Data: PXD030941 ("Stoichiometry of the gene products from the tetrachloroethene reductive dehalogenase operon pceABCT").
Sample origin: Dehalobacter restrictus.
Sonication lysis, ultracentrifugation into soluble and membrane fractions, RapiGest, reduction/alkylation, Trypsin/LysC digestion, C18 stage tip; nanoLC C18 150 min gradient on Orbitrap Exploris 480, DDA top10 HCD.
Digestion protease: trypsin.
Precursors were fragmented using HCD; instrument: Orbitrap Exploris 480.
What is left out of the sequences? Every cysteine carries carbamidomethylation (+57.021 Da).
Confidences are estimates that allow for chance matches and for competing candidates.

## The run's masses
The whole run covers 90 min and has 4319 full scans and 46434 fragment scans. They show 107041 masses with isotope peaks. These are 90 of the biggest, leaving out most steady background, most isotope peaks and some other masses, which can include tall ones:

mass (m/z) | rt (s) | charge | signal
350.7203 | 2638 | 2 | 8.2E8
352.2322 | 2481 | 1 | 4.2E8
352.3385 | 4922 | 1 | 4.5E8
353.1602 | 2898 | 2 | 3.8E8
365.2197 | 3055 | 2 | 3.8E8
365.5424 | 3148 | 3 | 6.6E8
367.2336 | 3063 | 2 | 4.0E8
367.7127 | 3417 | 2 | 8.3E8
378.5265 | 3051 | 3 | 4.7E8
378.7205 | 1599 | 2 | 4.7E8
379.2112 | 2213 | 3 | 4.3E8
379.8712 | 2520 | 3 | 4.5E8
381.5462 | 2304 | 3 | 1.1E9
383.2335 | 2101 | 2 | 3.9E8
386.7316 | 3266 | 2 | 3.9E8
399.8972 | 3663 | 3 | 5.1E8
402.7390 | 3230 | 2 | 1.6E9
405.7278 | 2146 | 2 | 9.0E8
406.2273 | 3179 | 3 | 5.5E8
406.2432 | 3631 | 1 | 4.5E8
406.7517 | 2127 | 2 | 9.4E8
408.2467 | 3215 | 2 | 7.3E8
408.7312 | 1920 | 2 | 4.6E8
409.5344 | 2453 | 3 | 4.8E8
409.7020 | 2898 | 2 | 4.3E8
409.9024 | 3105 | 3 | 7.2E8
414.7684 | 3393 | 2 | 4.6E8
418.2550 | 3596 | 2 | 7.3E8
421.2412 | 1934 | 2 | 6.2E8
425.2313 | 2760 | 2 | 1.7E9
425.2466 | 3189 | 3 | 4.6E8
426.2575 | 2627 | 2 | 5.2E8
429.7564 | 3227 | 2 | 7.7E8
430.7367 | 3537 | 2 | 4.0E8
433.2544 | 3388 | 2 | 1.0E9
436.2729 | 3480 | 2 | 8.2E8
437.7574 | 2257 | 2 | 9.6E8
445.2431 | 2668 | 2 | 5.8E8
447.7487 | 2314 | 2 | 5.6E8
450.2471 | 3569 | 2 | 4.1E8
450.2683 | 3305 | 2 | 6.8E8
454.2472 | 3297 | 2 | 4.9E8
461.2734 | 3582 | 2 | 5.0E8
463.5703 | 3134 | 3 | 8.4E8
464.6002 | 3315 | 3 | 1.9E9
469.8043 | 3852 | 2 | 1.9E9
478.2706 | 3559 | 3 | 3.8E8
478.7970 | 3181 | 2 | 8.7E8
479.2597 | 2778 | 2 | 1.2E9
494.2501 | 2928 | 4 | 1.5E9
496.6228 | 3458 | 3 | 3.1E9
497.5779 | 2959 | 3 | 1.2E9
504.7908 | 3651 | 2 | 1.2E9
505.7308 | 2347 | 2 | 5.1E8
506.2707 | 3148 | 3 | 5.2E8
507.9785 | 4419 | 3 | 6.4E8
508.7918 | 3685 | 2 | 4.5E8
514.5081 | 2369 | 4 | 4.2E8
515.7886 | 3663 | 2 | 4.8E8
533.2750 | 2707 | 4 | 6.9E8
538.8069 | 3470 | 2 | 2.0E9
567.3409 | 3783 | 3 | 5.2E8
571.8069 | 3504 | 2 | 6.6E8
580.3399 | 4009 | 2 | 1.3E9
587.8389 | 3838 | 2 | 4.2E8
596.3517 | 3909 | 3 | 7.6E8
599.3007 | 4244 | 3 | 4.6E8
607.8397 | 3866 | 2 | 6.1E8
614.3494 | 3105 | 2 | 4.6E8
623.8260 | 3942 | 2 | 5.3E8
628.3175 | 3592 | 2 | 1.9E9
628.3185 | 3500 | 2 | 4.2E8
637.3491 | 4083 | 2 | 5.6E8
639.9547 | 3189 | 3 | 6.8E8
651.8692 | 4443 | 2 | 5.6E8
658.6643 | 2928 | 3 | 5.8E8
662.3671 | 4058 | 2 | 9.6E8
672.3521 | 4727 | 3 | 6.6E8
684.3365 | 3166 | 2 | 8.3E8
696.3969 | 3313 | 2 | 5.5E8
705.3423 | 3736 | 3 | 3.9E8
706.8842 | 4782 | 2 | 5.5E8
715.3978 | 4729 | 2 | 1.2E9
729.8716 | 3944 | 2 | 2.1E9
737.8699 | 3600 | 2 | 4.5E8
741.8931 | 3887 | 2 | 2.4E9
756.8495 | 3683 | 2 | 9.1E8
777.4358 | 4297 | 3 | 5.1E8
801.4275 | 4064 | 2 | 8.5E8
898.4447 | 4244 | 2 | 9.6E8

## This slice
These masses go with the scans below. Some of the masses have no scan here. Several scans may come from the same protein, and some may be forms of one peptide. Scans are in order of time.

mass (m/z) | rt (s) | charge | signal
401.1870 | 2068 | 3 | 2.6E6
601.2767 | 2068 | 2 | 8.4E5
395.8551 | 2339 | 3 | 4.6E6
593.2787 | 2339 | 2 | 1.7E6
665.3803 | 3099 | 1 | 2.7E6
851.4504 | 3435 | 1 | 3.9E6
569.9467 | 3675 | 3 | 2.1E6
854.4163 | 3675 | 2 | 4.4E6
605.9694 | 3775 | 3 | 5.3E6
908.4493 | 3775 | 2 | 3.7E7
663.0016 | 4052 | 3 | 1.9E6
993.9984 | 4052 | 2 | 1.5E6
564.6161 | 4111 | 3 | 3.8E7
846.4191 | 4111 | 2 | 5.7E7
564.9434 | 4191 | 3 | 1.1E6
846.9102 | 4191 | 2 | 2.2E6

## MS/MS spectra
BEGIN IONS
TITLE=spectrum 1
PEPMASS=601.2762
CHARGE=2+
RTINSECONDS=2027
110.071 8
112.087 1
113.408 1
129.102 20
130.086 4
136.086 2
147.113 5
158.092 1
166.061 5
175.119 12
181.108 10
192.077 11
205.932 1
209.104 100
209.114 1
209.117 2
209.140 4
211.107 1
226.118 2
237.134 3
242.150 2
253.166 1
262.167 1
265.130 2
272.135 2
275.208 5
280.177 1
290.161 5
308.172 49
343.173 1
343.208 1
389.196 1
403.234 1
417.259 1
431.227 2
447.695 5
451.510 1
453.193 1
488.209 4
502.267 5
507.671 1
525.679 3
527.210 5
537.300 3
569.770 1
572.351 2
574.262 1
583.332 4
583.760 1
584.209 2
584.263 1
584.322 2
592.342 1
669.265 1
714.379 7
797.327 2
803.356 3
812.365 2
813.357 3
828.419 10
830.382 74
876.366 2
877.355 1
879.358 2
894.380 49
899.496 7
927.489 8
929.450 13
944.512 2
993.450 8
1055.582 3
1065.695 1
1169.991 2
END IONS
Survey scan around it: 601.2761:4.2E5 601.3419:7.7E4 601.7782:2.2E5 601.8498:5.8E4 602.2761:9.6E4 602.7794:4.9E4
Candidate: AHVPQSEM(ox)MR
Certainty: tentative
Competing matches: AHVPQSEMM(ox)R, tentative
Source protein: Elongation factor G (GQ588_08695, A0A857DHC2)
Fragment ions, taking the likeliest candidate:
110.071: H immonium
112.087: R-NH3 immonium
158.092: y1-NH3
175.119: y1
181.108: a2
209.104: b2
209.140: internal-HV-CO
226.118: internal-PQ
237.134: internal-HV
280.177: a3
290.161: b3-H2O
308.172: b3
389.196: y3-CH4SO
447.695: y7++
453.193: y3
669.265: y5
797.327: y6
830.382: y7-CH4SO
876.366: y7-H2O
877.355: y7-NH3
879.358: b8-NH3
894.380: y7
929.450: y8-CH4SO
993.450: y8

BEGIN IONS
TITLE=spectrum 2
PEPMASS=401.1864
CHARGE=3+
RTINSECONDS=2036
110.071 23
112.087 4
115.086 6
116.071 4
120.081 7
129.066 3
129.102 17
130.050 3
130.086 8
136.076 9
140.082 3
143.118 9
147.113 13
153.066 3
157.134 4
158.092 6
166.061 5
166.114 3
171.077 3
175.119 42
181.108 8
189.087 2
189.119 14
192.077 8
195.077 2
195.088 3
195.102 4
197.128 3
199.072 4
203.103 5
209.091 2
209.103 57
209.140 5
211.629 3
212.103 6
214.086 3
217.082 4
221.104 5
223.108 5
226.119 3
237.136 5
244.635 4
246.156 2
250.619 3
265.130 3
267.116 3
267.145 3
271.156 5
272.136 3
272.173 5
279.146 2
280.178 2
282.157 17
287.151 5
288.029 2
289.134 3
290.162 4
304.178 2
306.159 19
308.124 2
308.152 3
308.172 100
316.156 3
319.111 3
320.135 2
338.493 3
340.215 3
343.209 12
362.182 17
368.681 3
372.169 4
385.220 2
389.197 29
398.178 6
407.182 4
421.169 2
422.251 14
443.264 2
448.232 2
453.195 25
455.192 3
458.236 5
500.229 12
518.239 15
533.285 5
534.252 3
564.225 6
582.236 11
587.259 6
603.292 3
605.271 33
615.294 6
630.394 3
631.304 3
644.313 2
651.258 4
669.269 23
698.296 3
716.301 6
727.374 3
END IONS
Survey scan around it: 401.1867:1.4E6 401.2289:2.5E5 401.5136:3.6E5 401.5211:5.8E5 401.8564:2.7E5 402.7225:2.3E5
Candidate: AHVPQSEM(ox)MR
Certainty: firm
Source protein: Elongation factor G (GQ588_08695, A0A857DHC2)
Fragment ions:
110.071: H immonium
112.087: R-NH3 immonium
158.092: y1-NH3
175.119: y1
181.108: a2
189.087: internal-SE-CO
197.128: internal-VP
199.072: internal-SE-H2O
209.103: b2
209.140: internal-HV-CO
217.082: internal-SE
226.119: internal-PQ
237.136: internal-HV
267.145: b5++
280.178: a3
289.134: y2-NH3
290.162: b3-H2O
306.159: y2
308.172: b3
389.197: y3-CH4SO
453.195: y3
518.239: y4-CH4SO
533.285: b5
564.225: y4-H2O
582.236: y4
603.292: b6-NH3
605.271: y5-CH4SO
651.258: y5-H2O
669.269: y5

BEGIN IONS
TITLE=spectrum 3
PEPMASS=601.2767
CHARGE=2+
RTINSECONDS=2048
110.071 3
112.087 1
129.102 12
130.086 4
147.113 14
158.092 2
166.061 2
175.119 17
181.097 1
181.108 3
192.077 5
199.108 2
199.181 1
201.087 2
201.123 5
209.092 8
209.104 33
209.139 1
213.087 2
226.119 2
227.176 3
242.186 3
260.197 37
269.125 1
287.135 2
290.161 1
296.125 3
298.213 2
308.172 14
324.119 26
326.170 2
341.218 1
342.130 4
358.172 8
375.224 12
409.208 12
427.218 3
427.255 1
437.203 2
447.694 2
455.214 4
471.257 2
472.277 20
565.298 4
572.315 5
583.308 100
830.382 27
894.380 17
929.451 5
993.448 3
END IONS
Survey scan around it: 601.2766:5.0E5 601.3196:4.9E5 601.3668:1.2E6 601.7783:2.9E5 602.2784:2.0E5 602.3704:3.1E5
The same neutral mass as scan 2, at another charge and at about the same time. The peaks in common include that scan's b2, b3 and y1.
Candidate: AHVPQSEM(ox)MR
Certainty: tentative
Competing matches: AHVPQSEMM(ox)R, speculative
Source protein: Elongation factor G (GQ588_08695, A0A857DHC2)
Fragment ions, taking the likeliest candidate:
110.071: H immonium
112.087: R-NH3 immonium
158.092: y1-NH3
175.119: y1
181.108: a2
209.104: b2
290.161: b3-H2O
308.172: b3
447.694: y7++
830.382: y7-CH4SO
894.380: y7
929.451: y8-CH4SO
993.448: y8

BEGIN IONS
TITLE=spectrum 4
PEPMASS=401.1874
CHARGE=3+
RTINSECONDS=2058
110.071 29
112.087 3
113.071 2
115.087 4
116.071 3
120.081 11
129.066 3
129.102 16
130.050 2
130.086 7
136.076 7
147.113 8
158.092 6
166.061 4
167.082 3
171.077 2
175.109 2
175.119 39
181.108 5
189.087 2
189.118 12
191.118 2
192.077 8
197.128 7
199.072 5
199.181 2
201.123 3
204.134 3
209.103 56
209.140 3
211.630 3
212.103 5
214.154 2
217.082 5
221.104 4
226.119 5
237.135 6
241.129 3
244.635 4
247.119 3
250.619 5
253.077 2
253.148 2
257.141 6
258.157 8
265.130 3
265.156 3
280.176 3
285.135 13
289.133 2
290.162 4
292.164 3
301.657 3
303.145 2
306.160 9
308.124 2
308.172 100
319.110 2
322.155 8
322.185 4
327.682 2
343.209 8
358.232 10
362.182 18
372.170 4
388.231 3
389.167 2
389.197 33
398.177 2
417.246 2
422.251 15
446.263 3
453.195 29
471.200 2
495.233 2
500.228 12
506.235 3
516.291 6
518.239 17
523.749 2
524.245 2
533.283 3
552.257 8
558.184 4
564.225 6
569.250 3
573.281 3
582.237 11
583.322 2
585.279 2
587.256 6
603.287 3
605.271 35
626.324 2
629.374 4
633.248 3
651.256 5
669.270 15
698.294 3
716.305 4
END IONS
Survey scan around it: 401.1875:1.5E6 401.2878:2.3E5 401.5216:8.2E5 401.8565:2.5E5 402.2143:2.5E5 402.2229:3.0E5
Same precursor as scan 2 and at about the same time. Shared peaks include scan 2's b2, b3, b5, y1, y2, y3, y4 and y5.
Candidate: AHVPQSEM(ox)MR
Certainty: good
Competing matches: AHVPQSEMM(ox)R, speculative
Source protein: Elongation factor G (GQ588_08695, A0A857DHC2)
Fragment ions, taking the likeliest candidate:
110.071: H immonium
112.087: R-NH3 immonium
158.092: y1-NH3
175.119: y1
181.108: a2
189.087: internal-SE-CO
197.128: internal-VP
199.072: internal-SE-H2O
209.103: b2
209.140: internal-HV-CO
217.082: internal-SE
226.119: internal-PQ
237.135: internal-HV
280.176: a3
289.133: y2-NH3
290.162: b3-H2O
301.657: b6-H2O++
306.160: y2
308.172: b3
389.197: y3-CH4SO
453.195: y3
518.239: y4-CH4SO
533.283: b5
564.225: y4-H2O
582.237: y4
603.287: b6-NH3
605.271: y5-CH4SO
651.256: y5-H2O
669.270: y5

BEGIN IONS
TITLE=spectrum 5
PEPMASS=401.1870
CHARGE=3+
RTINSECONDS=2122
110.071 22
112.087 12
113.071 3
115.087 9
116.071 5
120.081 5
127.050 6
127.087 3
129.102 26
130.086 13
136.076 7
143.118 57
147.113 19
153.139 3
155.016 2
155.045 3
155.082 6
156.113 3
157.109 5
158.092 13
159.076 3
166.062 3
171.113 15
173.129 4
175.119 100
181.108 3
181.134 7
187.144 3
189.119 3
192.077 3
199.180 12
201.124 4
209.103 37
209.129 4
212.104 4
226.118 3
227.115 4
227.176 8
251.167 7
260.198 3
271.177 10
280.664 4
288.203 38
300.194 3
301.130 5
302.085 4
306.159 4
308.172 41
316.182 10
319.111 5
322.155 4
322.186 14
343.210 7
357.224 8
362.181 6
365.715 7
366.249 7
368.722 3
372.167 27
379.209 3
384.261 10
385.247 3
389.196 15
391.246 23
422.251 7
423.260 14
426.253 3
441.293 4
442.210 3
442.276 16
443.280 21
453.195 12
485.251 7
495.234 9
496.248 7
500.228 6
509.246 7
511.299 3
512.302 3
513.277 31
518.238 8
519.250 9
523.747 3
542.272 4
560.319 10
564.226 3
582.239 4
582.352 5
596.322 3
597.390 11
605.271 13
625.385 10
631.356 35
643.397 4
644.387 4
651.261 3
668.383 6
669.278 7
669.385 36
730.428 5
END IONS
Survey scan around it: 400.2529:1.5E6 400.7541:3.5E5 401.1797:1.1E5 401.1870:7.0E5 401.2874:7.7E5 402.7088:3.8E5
The same precursor as scan 4. The peaks in common include scan 4's b2, b3, y1, y2, y3 and y4.
Candidate: AHVPQSEM(ox)MR
Certainty: tentative
Competing matches: AHVPQSEMM(ox)R, tentative
Source protein: Elongation factor G (GQ588_08695, A0A857DHC2)
Fragment ions, taking the likeliest candidate:
110.071: H immonium
112.087: R-NH3 immonium
157.109: y1-H2O
158.092: y1-NH3
175.119: y1
181.108: a2
209.103: b2
306.159: y2
308.172: b3
389.196: y3-CH4SO
453.195: y3
518.238: y4-CH4SO
564.226: y4-H2O
582.239: y4
605.271: y5-CH4SO
651.261: y5-H2O

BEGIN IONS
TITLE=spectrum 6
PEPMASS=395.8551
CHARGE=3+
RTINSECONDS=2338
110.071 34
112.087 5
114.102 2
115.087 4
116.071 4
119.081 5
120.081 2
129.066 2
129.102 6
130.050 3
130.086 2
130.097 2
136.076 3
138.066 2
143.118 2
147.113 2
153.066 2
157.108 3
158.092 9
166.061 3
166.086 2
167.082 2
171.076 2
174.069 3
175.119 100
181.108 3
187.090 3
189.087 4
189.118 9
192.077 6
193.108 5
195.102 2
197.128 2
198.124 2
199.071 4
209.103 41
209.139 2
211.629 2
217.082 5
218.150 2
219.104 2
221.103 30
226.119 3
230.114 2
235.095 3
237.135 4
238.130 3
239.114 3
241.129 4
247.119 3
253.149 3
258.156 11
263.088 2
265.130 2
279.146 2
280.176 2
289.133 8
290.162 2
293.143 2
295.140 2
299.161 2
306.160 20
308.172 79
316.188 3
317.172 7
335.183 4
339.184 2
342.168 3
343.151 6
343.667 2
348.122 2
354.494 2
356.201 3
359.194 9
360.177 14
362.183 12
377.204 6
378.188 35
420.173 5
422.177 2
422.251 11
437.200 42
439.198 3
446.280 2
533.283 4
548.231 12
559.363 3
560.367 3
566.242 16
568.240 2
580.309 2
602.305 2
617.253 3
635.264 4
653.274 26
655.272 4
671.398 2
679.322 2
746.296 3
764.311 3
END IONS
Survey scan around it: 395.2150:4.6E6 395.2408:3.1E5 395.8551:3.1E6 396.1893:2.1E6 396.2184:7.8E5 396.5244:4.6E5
Compared with scan 2, this peptide measures about 15.99 Da lighter. The peaks in common include scan 2's b2, b3, b5, y1 and y2. Moved by the same mass: scan 2's y3 to 437.200, y4 to 566.242, y5 to 653.274.
Candidate: AHVPQSEMMR
Certainty: firm
Source protein: Elongation factor G (GQ588_08695, A0A857DHC2)
Fragment ions:
110.071: H immonium
112.087: R-NH3 immonium
157.108: y1-H2O
158.092: y1-NH3
175.119: y1
181.108: a2
189.087: internal-SE-CO
197.128: internal-VP
198.124: internal-PQ-CO
199.071: internal-SE-H2O
209.103: b2
209.139: internal-HV-CO
217.082: internal-SE
219.104: y3++
226.119: internal-PQ
235.095: internal-MM-CO
237.135: internal-HV
263.088: internal-MM
280.176: a3
289.133: y2-NH3
290.162: b3-H2O
306.160: y2
308.172: b3
348.122: internal-SEM
420.173: y3-NH3
437.200: y3
533.283: b5
548.231: y4-H2O
566.242: y4
602.305: b6-H2O
635.264: y5-H2O
653.274: y5
764.311: y6-NH3

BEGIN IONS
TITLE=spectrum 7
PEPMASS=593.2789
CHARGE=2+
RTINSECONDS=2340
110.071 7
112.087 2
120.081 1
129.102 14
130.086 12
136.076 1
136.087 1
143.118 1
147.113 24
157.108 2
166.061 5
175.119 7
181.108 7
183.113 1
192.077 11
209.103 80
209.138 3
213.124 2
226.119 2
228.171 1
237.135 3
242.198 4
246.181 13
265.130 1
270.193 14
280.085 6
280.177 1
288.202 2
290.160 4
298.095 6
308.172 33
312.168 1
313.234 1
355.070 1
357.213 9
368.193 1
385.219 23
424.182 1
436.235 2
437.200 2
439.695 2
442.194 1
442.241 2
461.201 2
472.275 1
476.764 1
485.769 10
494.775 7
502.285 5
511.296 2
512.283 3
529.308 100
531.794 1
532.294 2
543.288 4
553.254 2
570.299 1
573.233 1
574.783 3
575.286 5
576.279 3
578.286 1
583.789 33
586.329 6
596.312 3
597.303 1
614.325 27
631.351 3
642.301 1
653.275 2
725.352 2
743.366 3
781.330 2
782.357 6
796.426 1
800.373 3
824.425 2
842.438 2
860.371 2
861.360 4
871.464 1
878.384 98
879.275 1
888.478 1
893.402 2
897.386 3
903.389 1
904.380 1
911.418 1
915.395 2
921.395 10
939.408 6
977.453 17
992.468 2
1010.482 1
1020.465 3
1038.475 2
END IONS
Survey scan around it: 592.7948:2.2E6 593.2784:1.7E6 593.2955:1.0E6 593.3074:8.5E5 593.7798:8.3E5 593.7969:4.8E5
Same neutral mass as scan 6, at another charge and at about the same time. Shared peaks include scan 6's b2, b3, y1, y3 and y5.
Candidate: AHVPQSEMMR
Certainty: firm
Source protein: Elongation factor G (GQ588_08695, A0A857DHC2)
Fragment ions:
110.071: H immonium
112.087: R-NH3 immonium
157.108: y1-H2O
175.119: y1
181.108: a2
209.103: b2
280.177: a3
290.160: b3-H2O
308.172: b3
437.200: y3
439.695: y7++
442.194: internal-PQSE
573.233: internal-PQSEM
653.275: y5
781.330: y6
860.371: y7-H2O
861.360: y7-NH3
878.384: y7
977.453: y8

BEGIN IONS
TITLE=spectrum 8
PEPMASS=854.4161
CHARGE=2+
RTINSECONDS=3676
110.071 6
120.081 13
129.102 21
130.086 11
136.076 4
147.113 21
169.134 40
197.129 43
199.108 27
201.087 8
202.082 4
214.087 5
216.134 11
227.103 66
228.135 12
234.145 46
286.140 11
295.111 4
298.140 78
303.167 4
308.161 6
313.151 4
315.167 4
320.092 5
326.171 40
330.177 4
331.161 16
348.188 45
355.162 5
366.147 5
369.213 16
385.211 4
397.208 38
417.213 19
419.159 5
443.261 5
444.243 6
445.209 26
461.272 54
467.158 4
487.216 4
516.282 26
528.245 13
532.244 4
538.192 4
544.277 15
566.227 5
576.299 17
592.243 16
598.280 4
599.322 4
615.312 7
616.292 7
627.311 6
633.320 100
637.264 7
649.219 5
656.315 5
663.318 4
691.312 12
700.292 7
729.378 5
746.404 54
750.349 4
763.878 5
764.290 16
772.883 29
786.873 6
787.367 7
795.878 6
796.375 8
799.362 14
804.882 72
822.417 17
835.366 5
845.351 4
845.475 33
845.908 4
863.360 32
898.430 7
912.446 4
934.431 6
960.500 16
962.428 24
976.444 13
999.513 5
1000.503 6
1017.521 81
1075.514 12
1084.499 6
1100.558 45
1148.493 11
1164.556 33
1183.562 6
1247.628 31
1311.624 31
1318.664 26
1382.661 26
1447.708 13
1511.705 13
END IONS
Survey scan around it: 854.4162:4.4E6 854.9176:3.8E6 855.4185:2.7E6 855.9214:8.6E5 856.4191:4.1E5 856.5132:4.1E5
Candidate: VPEAFM(ox)GDVIGDLNSK
Certainty: firm
Source protein: Elongation factor G (GQ588_08695, A0A857DHC2)
Fragment ions:
120.081: F immonium
129.102: y1-H2O
130.086: y1-NH3
147.113: y1
169.134: a2
197.129: b2
199.108: internal-PE-CO
201.087: internal-EA
202.082: internal-NS
216.134: y2-H2O
227.103: internal-PE
228.135: internal-LN
234.145: y2
286.140: internal-IGD
295.111: internal-FM(ox)
298.140: internal-PEA
308.161: b3-H2O
315.167: internal-LNS
320.092: internal-M(ox)GD
326.171: b3
330.177: y3-H2O
331.161: y3-NH3
348.188: y3
366.147: internal-AFM(ox)
369.213: a4
385.211: internal-GDVI
397.208: b4
419.159: internal-M(ox)GDV
443.261: y4-H2O
444.243: y4-NH3
445.209: internal-PEAF
461.272: y4
467.158: internal-FM(ox)GD
516.282: a5
544.277: b5
576.299: y5
592.243: internal-PEAFM(ox)
615.312: y6-H2O
616.292: y6-NH3
627.311: b6-CH4SO
633.320: y6
656.315: y12++
663.318: a6
691.312: b6
729.378: y7-NH3
746.404: y7
772.883: y15-CH4SO++
795.878: y15-H2O++
796.375: y15-NH3++
799.362: b8-CH4SO
804.882: y15++
822.417: p-CH4SO++
835.366: a8
845.351: b8-H2O
845.475: y8
845.908: p-NH3++
863.360: b8
898.430: b9-CH4SO
934.431: a9
960.500: y9
962.428: b9
999.513: y10-H2O
1000.503: y10-NH3
1017.521: y10
1075.514: b10
1100.558: y11-CH4SO
1164.556: y11
1183.562: b12-CH4SO
1247.628: y12-CH4SO
1311.624: y12
1318.664: y13-CH4SO
1382.661: y13
1447.708: y14-CH4SO
1511.705: y14

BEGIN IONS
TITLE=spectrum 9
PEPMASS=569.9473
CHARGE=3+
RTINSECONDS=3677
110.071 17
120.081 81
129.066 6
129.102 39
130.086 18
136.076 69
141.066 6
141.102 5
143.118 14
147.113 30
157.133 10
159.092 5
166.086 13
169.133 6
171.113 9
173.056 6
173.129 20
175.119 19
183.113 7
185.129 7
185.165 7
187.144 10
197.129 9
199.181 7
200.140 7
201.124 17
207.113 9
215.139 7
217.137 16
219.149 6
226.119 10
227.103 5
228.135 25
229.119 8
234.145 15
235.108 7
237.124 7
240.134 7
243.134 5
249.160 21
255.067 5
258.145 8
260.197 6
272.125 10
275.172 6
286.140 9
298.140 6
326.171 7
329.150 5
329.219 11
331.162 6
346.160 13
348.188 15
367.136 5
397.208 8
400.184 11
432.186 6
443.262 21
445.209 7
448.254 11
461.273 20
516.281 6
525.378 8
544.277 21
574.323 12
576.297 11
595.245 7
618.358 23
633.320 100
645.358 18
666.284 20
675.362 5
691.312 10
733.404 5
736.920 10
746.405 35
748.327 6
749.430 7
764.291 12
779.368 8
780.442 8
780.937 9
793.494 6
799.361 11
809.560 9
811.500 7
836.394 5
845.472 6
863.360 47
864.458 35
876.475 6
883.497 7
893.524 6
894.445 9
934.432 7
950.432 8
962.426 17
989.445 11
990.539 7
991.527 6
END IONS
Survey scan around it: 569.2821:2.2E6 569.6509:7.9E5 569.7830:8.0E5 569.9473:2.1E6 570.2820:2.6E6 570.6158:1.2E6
Same neutral mass as scan 8, at another charge and at about the same time. Shared peaks include that scan's y1, y2, y3, y4, y5, y6, y7 and y8.
Candidate: VPEAFM(ox)GDVIGDLNSK
Certainty: firm
Source protein: Elongation factor G (GQ588_08695, A0A857DHC2)
Fragment ions:
120.081: F immonium
129.102: y1-H2O
130.086: y1-NH3
147.113: y1
166.086: y3-NH3++
169.133: a2
197.129: b2
234.145: y2
272.125: internal-GDV
286.140: internal-IGD
298.140: internal-PEA
326.171: b3
331.162: y3-NH3
348.188: y3
397.208: b4
400.184: internal-GDLN
443.262: y4-H2O
445.209: internal-PEAF
461.273: y4
516.281: a5
544.277: b5
576.297: y5
633.320: y6
691.312: b6
746.405: y7
748.327: b7
799.361: b8-CH4SO
845.472: y8
863.360: b8
934.432: a9
962.426: b9
Another precursor seems to contribute: DNHLDAIGNLAEAVQK, 3+, precursor 569.96. Ions: y2 275.172, b3 367.136, y5 574.323, b5 595.245, y6 645.358, b6 666.284, b7 779.368, b8 836.394, b9 950.432

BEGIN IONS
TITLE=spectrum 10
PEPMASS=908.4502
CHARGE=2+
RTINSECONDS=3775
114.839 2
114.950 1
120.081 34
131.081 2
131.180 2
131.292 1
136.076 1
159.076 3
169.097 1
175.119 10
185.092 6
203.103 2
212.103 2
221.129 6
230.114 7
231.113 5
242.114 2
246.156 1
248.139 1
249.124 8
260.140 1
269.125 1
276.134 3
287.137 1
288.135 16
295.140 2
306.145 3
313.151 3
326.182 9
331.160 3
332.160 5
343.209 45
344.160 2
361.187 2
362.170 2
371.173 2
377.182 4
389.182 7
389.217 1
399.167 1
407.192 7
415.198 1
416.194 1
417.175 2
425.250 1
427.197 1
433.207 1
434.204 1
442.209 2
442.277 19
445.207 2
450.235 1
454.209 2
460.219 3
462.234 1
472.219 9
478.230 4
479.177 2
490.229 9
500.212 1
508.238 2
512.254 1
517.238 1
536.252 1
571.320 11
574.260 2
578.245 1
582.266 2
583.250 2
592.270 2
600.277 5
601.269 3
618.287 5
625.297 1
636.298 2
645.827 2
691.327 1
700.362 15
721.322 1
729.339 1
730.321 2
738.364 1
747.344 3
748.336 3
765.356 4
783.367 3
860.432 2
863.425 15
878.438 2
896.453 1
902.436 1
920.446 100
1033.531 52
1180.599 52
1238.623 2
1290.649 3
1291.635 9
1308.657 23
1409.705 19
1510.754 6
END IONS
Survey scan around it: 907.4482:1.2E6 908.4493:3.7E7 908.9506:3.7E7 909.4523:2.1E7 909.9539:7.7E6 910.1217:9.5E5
Candidate: GTFTTQFIGYEEVPAR
Certainty: firm
Source protein: Elongation factor G (GQ588_08695, A0A857DHC2)
Fragment ions:
120.081: F immonium
131.081: a2
136.076: Y immonium
159.076: b2
169.097: internal-PA
175.119: y1
185.092: internal-TT-H2O
203.103: internal-TT
212.103: internal-TQ-H2O
221.129: internal-TF-CO
230.114: internal-TQ
231.113: internal-TF-H2O
246.156: y2
248.139: internal-QF-CO
249.124: internal-TF
276.134: internal-QF
288.135: b3-H2O
306.145: b3
313.151: internal-TTQ-H2O
326.182: y3-NH3
331.160: internal-TTQ
343.209: y3
377.182: internal-TQF
389.182: b4-H2O
389.217: internal-QFI
407.192: b4
425.250: y4-NH3
442.277: y4
478.230: internal-FTTQ
479.177: internal-GYEE
490.229: b5-H2O
508.238: b5
571.320: y5
618.287: b6-H2O
636.298: b6
645.827: y11-H2O++
700.362: y6
765.356: b7-H2O
783.367: b7
863.425: y7
878.438: b8-H2O
896.453: b8
902.436: y8-H2O
920.446: y8
1033.531: y9
1180.599: y10
1290.649: y11-H2O
1291.635: y11-NH3
1308.657: y11
1409.705: y12
1510.754: y13

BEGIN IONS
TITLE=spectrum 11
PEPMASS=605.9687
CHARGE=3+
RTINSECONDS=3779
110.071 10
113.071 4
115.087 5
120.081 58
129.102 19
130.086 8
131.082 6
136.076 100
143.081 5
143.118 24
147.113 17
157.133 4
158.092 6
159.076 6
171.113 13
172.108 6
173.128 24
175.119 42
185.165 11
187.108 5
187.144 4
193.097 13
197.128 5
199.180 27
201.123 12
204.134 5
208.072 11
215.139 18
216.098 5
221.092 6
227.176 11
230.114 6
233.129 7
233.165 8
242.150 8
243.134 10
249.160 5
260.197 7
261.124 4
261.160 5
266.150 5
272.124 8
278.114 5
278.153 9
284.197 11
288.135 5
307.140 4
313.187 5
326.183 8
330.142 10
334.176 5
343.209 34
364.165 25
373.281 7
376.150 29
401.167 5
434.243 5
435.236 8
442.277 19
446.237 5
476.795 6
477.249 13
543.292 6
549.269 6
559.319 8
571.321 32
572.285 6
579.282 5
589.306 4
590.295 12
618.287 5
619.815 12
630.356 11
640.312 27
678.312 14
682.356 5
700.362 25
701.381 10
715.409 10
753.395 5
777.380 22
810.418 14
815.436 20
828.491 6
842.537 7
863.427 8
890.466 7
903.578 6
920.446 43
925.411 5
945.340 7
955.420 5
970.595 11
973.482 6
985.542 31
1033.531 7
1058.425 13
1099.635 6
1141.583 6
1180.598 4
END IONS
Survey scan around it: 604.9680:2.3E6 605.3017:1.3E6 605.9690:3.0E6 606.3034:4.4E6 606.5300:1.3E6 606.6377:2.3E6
Same neutral mass as scan 10, at another charge and at about the same time. The peaks in common include that scan's y3, y4, y5, y6, y7, y8, y9 and y10.
Candidate: GTFTTQFIGYEEVPAR
Certainty: firm
Source protein: Elongation factor G (GQ588_08695, A0A857DHC2)
Fragment ions:
120.081: F immonium
131.082: a2
136.076: Y immonium
158.092: y1-NH3
159.076: b2
172.108: y3++
175.119: y1
278.153: a3
288.135: b3-H2O
326.183: y3-NH3
334.176: internal-IGY
343.209: y3
442.277: y4
446.237: internal-QFIG
571.321: y5
618.287: b6-H2O
682.356: y6-H2O
700.362: y6
863.427: y7
920.446: y8
1033.531: y9
1180.598: y10

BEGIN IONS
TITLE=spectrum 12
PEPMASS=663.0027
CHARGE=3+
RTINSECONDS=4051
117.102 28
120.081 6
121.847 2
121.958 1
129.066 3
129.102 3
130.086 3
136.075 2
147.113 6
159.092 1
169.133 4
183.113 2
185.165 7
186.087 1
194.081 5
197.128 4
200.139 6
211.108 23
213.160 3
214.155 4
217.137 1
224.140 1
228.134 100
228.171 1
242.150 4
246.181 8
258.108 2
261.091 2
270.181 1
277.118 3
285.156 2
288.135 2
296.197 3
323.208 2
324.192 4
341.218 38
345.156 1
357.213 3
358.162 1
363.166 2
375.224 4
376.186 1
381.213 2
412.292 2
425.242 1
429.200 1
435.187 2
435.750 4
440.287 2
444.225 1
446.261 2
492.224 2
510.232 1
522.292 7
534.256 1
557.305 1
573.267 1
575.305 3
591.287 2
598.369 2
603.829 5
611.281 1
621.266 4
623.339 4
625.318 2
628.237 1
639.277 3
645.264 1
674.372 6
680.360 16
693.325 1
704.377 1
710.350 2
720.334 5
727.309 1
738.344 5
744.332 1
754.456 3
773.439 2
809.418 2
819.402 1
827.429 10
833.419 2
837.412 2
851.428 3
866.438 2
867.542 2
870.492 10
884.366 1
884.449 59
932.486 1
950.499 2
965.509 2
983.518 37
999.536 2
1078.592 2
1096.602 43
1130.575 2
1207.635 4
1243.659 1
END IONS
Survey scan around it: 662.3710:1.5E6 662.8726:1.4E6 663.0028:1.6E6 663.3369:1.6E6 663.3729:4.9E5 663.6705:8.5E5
Candidate: GAEMANAVLMEPVVEAEVK
Certainty: good
Source protein: Elongation factor G (GQ588_08695, A0A857DHC2)
Fragment ions:
129.066: b2
129.102: y1-H2O
130.086: y1-NH3
147.113: y1
228.171: y2-H2O
246.181: y2
258.108: b3
357.213: y3-H2O
375.224: y3
435.750: y8++
446.261: y4
575.305: y5
628.237: b7-NH3
645.264: b7
674.372: y6
727.309: b8-NH3
744.332: b8
773.439: y7
870.492: y8
999.536: y9
1130.575: y10
1243.659: y11
Another precursor seems to contribute: VQLVGFGTFEVK, 2+, precursor 662.37. Ions: b2 228.134, b3 341.218, b4 440.287, y4 522.292, y5 623.339, y6 680.360, y7 827.429, y8 884.449, y9 983.518, y10 1096.602

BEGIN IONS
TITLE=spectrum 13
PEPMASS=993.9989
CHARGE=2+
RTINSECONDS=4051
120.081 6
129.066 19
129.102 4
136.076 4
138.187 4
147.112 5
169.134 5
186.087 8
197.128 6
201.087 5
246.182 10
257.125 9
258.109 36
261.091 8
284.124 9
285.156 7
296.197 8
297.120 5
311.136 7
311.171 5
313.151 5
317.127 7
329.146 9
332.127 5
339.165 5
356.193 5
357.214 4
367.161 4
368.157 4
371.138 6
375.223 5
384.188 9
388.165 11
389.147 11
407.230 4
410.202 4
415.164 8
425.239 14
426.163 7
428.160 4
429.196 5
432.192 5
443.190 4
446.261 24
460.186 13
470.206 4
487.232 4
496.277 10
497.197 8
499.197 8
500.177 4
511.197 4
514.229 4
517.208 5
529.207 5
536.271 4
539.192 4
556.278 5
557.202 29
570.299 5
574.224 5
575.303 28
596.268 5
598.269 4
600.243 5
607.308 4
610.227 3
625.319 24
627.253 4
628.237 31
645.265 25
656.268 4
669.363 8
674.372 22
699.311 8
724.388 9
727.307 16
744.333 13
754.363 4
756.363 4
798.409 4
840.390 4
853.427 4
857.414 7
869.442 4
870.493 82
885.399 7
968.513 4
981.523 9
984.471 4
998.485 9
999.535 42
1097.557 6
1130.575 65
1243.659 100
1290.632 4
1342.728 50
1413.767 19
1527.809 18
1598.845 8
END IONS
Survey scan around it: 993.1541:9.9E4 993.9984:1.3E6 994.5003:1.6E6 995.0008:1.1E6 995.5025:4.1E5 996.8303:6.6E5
Same neutral mass as scan 12, at another charge and at about the same time. The peaks in common include scan 12's y3, y4, y5, y6, y8, y9, y10 and y11.
Candidate: GAEMANAVLMEPVVEAEVK
Certainty: firm
Source protein: Elongation factor G (GQ588_08695, A0A857DHC2)
Fragment ions:
129.066: b2
129.102: y1-H2O
147.112: y1
169.134: internal-PV-CO
186.087: internal-AN
197.128: internal-PV
201.087: internal-AE
246.182: y2
257.125: internal-ANA
258.109: b3
261.091: internal-EM
285.156: internal-NAV
296.197: internal-PVV
317.127: internal-MAN
332.127: internal-AEM
356.193: internal-ANAV
357.214: y3-H2O
371.138: b4-H2O
375.223: y3
388.165: internal-MANA
389.147: b4
425.239: internal-EPVV
429.196: internal-VEAE
432.192: a5
446.261: y4
460.186: b5
496.277: internal-PVVEA
557.202: b6-NH3
574.224: b6
575.303: y5
625.319: internal-PVVEAE
627.253: b7-H2O
628.237: b7-NH3
645.265: b7
674.372: y6
727.307: b8-NH3
744.333: b8
840.390: b9-NH3
857.414: b9
870.493: y8
981.523: y9-H2O
999.535: y9
1130.575: y10
1243.659: y11
1342.728: y12
1413.767: y13
1527.809: y14
1598.845: y15

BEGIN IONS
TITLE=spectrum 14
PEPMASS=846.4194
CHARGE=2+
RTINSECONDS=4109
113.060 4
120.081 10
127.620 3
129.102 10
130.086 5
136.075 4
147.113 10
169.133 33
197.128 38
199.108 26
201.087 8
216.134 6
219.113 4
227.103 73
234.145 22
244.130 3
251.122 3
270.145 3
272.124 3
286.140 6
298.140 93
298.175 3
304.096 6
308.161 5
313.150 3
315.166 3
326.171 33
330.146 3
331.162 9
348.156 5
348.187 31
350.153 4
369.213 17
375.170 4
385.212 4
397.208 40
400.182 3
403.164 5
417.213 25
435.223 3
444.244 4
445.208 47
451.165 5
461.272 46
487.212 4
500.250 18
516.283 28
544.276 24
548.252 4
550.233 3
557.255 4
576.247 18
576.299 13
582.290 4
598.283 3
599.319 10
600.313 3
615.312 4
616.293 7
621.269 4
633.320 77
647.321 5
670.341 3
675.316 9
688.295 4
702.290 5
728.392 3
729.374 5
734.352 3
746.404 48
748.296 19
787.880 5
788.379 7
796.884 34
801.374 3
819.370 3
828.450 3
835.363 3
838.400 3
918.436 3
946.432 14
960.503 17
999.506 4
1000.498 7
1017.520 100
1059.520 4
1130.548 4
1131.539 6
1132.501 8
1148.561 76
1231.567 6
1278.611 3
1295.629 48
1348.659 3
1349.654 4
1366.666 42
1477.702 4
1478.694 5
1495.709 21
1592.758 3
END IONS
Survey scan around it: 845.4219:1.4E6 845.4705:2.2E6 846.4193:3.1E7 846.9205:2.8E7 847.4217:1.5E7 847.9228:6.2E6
Relative to scan 8, the neutral mass is about 15.99 Da lighter. Shared peaks include that scan's y2, y3, y4, y5, y6, y7, y9 and y10. Moved by the same mass: scan 8's b6 to 675.316, b9 to 946.432, b10 to 1059.520, y11 to 1148.561, y12 to 1295.629.
Candidate: VPEAFMGDVIGDLNSK
Certainty: firm
Source protein: Elongation factor G (GQ588_08695, A0A857DHC2)
Fragment ions:
120.081: F immonium
129.102: y1-H2O
130.086: y1-NH3
147.113: y1
169.133: a2
197.128: b2
199.108: internal-PE-CO
201.087: internal-EA
216.134: y2-H2O
219.113: internal-AF
227.103: internal-PE
234.145: y2
272.124: internal-GDV
286.140: internal-IGD
298.140: internal-PEA
298.175: a3
304.096: internal-MGD
308.161: b3-H2O
315.166: internal-LNS
326.171: b3
330.146: internal-EAF-H2O
331.162: y3-NH3
348.156: internal-EAF
348.187: y3
350.153: internal-AFM
369.213: a4
397.208: b4
400.182: internal-GDLN
403.164: internal-MGDV
444.244: y4-NH3
445.208: internal-PEAF
451.165: internal-FMGD
461.272: y4
516.283: a5
544.276: b5
576.247: internal-PEAFM
576.299: y5
615.312: y6-H2O
616.293: y6-NH3
633.320: y6
647.321: a6
675.316: b6
728.392: y7-H2O
729.374: y7-NH3
746.404: y7
787.880: y15-H2O++
788.379: y15-NH3++
796.884: y15++
828.450: y8-NH3
918.436: a9
946.432: b9
960.503: y9
999.506: y10-H2O
1000.498: y10-NH3
1017.520: y10
1059.520: b10
1130.548: y11-H2O
1131.539: y11-NH3
1148.561: y11
1231.567: b12
1278.611: y12-NH3
1295.629: y12
1348.659: y13-H2O
1349.654: y13-H2O iso1
1366.666: y13
1477.702: y14-H2O
1478.694: y14-NH3
1495.709: y14
1592.758: y15

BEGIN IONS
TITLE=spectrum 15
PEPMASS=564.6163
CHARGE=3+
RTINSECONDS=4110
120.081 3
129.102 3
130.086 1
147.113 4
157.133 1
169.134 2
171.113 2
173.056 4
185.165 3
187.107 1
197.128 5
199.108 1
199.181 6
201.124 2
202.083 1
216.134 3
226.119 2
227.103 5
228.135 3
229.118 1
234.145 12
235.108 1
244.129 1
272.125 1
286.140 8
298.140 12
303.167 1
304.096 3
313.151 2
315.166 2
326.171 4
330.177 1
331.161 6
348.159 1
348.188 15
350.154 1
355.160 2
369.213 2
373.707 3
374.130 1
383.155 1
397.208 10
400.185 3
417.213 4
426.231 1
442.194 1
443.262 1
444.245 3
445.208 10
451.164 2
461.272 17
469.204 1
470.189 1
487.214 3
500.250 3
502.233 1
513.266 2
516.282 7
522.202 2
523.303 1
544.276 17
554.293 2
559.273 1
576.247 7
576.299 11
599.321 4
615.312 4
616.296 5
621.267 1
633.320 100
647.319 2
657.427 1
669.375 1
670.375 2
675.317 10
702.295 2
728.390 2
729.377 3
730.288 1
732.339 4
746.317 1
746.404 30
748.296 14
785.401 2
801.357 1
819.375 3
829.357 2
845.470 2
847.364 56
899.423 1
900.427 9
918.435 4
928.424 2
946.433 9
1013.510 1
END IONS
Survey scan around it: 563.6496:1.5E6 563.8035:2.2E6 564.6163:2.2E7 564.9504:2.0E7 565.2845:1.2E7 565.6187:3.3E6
The same neutral mass as scan 14, in a different charge state and at about the same time. Shared peaks include scan 14's b9, y1, y2, y3, y4, y5, y6 and y7.
Candidate: VPEAFMGDVIGDLNSK
Certainty: firm
Source protein: Elongation factor G (GQ588_08695, A0A857DHC2)
Fragment ions:
120.081: F immonium
129.102: y1-H2O
130.086: y1-NH3
147.113: y1
169.134: a2
171.113: internal-IG
173.056: internal-GD
197.128: b2
199.108: internal-PE-CO
201.124: internal-DL-CO
202.083: internal-NS
216.134: y2-H2O
227.103: internal-PE
228.135: internal-LN
229.118: internal-DL
234.145: y2
272.125: internal-GDV
286.140: internal-IGD
298.140: internal-PEA
304.096: internal-MGD
315.166: internal-LNS
326.171: b3
330.177: y3-H2O
331.161: y3-NH3
348.188: y3
350.154: internal-AFM
369.213: a4
373.707: y7++
397.208: b4
400.185: internal-GDLN
443.262: y4-H2O
444.245: y4-NH3
445.208: internal-PEAF
451.164: internal-FMGD
461.272: y4
516.282: a5
544.276: b5
559.273: y5-NH3
576.247: internal-PEAFM
576.299: y5
615.312: y6-H2O
616.296: y6-NH3
633.320: y6
647.319: a6
675.317: b6
728.390: y7-H2O
729.377: y7-NH3
732.339: b7
746.404: y7
819.375: a8
829.357: b8-H2O
845.470: y8
847.364: b8
918.435: a9
928.424: b9-H2O
946.433: b9

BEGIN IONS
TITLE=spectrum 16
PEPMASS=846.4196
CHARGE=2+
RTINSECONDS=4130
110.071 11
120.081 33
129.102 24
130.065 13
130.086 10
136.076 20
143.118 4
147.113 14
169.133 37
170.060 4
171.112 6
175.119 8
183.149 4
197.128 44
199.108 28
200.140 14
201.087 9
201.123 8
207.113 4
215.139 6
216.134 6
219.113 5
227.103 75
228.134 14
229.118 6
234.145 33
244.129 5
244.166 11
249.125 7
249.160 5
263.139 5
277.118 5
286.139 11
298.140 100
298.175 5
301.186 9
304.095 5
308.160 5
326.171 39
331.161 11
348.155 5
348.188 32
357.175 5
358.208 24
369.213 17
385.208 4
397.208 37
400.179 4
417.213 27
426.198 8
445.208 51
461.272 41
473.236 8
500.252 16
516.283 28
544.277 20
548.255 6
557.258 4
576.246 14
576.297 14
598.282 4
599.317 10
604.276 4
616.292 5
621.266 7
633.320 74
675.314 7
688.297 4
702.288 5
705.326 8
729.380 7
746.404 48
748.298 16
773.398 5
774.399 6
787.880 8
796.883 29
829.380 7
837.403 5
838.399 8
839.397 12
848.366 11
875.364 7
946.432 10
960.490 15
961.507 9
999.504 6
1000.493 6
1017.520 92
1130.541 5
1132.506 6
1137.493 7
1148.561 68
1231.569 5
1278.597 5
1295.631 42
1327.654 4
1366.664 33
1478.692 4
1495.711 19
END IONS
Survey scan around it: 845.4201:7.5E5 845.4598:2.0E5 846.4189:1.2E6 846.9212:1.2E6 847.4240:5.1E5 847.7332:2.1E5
The same precursor as scan 14 and at about the same time. Shared peaks include that scan's y6, y7, y10, y11, y12, y13, y14 and y15++.
Candidate: VPEAFMGDVIGDLNSK
Certainty: firm
Source protein: Elongation factor G (GQ588_08695, A0A857DHC2)
Fragment ions:
120.081: F immonium
129.102: y1-H2O
130.086: y1-NH3
143.118: internal-IG-CO
147.113: y1
169.133: a2
171.112: internal-IG
197.128: b2
199.108: internal-PE-CO
200.140: internal-LN-CO
201.087: internal-EA
201.123: internal-DL-CO
216.134: y2-H2O
219.113: internal-AF
227.103: internal-PE
228.134: internal-LN
229.118: internal-DL
234.145: y2
286.139: internal-IGD
298.140: internal-PEA
298.175: a3
304.095: internal-MGD
308.160: b3-H2O
326.171: b3
331.161: y3-NH3
348.155: internal-EAF
348.188: y3
369.213: a4
385.208: internal-GDVI
397.208: b4
400.179: internal-GDLN
445.208: internal-PEAF
461.272: y4
516.283: a5
544.277: b5
576.246: internal-PEAFM
576.297: y5
616.292: y6-NH3
633.320: y6
675.314: b6
729.380: y7-NH3
746.404: y7
787.880: y15-H2O++
796.883: y15++
946.432: b9
999.504: y10-H2O
1000.493: y10-NH3
1017.520: y10
1130.541: y11-H2O
1148.561: y11
1231.569: b12
1278.597: y12-NH3
1295.631: y12
1366.664: y13
1478.692: y14-NH3
1495.711: y14

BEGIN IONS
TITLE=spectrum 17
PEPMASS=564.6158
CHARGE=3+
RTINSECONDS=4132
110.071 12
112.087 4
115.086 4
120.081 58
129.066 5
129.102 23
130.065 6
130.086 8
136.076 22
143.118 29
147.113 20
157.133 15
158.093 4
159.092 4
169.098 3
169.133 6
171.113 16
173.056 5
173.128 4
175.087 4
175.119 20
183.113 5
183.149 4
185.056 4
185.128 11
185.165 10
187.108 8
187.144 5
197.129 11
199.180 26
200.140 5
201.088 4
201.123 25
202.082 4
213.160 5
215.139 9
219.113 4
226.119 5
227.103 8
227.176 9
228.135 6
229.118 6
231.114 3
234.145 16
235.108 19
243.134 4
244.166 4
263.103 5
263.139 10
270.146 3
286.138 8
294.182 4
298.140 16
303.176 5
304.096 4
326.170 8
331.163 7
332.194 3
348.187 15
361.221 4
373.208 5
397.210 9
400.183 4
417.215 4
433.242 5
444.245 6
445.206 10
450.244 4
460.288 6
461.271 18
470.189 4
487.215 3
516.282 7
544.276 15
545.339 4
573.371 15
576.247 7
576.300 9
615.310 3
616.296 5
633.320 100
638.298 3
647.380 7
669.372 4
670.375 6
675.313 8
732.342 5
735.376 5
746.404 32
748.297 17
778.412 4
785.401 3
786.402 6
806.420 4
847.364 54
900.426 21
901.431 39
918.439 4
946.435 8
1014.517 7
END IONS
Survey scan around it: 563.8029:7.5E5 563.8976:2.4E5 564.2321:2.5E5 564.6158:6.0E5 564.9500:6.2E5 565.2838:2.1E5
The same neutral mass as scan 16, at another charge and at about the same time. Shared peaks include scan 16's b9, y1, y2, y3, y4, y5, y6 and y7.
Candidate: VPEAFMGDVIGDLNSK
Certainty: firm
Source protein: Elongation factor G (GQ588_08695, A0A857DHC2)
Fragment ions:
120.081: F immonium
129.102: y1-H2O
130.086: y1-NH3
147.113: y1
169.133: a2
197.129: b2
234.145: y2
286.138: internal-IGD
298.140: internal-PEA
304.096: internal-MGD
326.170: b3
331.163: y3-NH3
348.187: y3
397.210: b4
400.183: internal-GDLN
444.245: y4-NH3
445.206: internal-PEAF
461.271: y4
516.282: a5
544.276: b5
576.247: internal-PEAFM
576.300: y5
615.310: y6-H2O
616.296: y6-NH3
633.320: y6
675.313: b6
732.342: b7
746.404: y7
847.364: b8
918.439: a9
946.435: b9

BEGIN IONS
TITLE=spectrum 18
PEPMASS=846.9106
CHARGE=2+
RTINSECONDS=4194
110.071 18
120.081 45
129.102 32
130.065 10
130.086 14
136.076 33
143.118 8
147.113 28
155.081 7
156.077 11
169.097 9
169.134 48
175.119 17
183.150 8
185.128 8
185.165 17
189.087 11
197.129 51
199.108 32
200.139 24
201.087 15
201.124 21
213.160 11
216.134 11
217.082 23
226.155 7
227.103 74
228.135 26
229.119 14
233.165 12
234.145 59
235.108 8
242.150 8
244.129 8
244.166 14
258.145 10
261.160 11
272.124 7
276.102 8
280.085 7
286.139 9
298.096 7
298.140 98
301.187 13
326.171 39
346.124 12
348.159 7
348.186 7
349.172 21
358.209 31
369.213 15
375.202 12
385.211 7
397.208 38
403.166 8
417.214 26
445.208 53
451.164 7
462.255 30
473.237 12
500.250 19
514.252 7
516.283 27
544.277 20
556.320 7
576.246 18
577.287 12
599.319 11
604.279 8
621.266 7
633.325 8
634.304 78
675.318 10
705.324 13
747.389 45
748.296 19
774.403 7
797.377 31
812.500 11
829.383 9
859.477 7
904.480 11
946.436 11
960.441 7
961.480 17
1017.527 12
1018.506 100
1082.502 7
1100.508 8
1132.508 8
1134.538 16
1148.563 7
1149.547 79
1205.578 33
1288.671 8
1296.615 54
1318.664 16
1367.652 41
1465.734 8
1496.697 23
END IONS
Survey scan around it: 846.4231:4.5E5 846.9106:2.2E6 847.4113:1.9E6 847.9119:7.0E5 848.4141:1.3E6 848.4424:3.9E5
Against scan 15, this peptide measures about 0.98 Da heavier. The peaks in common include scan 15's b2, b3, b4, b5, b6, b9, y1 and y2. Shifted by that mass: scan 15's y3 to 349.172, y4 to 462.255, y5 to 577.287, y6 to 634.304, y7 to 747.389.
Candidate: VPEAFMGDVIGDLN(deam)SK
Certainty: firm
Source protein: Elongation factor G (GQ588_08695, A0A857DHC2)
Fragment ions:
120.081: F immonium
129.102: y1-H2O
130.086: y1-NH3
147.113: y1
169.134: a2
185.165: internal-VI-CO
197.129: b2
199.108: internal-PE-CO
201.087: internal-EA
201.124: internal-DL-CO
213.160: internal-VI
216.134: y2-H2O
227.103: internal-PE
229.119: internal-DL
234.145: y2
272.124: internal-GDV
286.139: internal-IGD
298.140: internal-PEA
326.171: b3
349.172: y3
369.213: a4
385.211: internal-GDVI
397.208: b4
403.166: internal-MGDV
445.208: internal-PEAF
451.164: internal-FMGD
462.255: y4
516.283: a5
544.277: b5
576.246: internal-PEAFM
577.287: y5
634.304: y6
675.318: b6
747.389: y7
797.377: y15++
946.436: b9
961.480: y9
1018.506: y10
1149.547: y11
1296.615: y12
1367.652: y13
1496.697: y14

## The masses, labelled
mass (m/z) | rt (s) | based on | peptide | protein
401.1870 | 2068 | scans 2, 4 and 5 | AHVPQSEM(ox)MR | Elongation factor G (A0A857DHC2)
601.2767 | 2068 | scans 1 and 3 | AHVPQSEM(ox)MR (site uncertain) | Elongation factor G (A0A857DHC2)
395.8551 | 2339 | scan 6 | AHVPQSEMMR | Elongation factor G (A0A857DHC2)
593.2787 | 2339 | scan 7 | AHVPQSEMMR | Elongation factor G (A0A857DHC2)
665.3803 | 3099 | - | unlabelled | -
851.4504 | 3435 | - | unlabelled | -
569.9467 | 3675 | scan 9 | VPEAFM(ox)GDVIGDLNSK | Elongation factor G (A0A857DHC2)
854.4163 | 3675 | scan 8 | VPEAFM(ox)GDVIGDLNSK | Elongation factor G (A0A857DHC2)
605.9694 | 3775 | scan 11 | GTFTTQFIGYEEVPAR | Elongation factor G (A0A857DHC2)
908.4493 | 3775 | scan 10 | GTFTTQFIGYEEVPAR | Elongation factor G (A0A857DHC2)
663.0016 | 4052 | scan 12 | GAEMANAVLMEPVVEAEVK | Elongation factor G (A0A857DHC2)
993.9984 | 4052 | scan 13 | GAEMANAVLMEPVVEAEVK | Elongation factor G (A0A857DHC2)
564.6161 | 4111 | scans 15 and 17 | VPEAFMGDVIGDLNSK | Elongation factor G (A0A857DHC2)
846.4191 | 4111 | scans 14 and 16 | VPEAFMGDVIGDLNSK | Elongation factor G (A0A857DHC2)
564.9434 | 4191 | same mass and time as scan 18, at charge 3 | VPEAFMGDVIGDLN(deam)SK | Elongation factor G (A0A857DHC2)
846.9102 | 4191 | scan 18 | VPEAFMGDVIGDLN(deam)SK | Elongation factor G (A0A857DHC2)

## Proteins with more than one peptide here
- Scans 1, 2, 3, 4, 5, 6, 7, 8, 9, 10, 11, 12, 13, 14, 15, 16, 17 and 18: 4 peptides of Elongation factor G (GQ588_08695, A0A857DHC2). These scans cover residues 553-587, 605-614 and 627-642 of its 659 residues.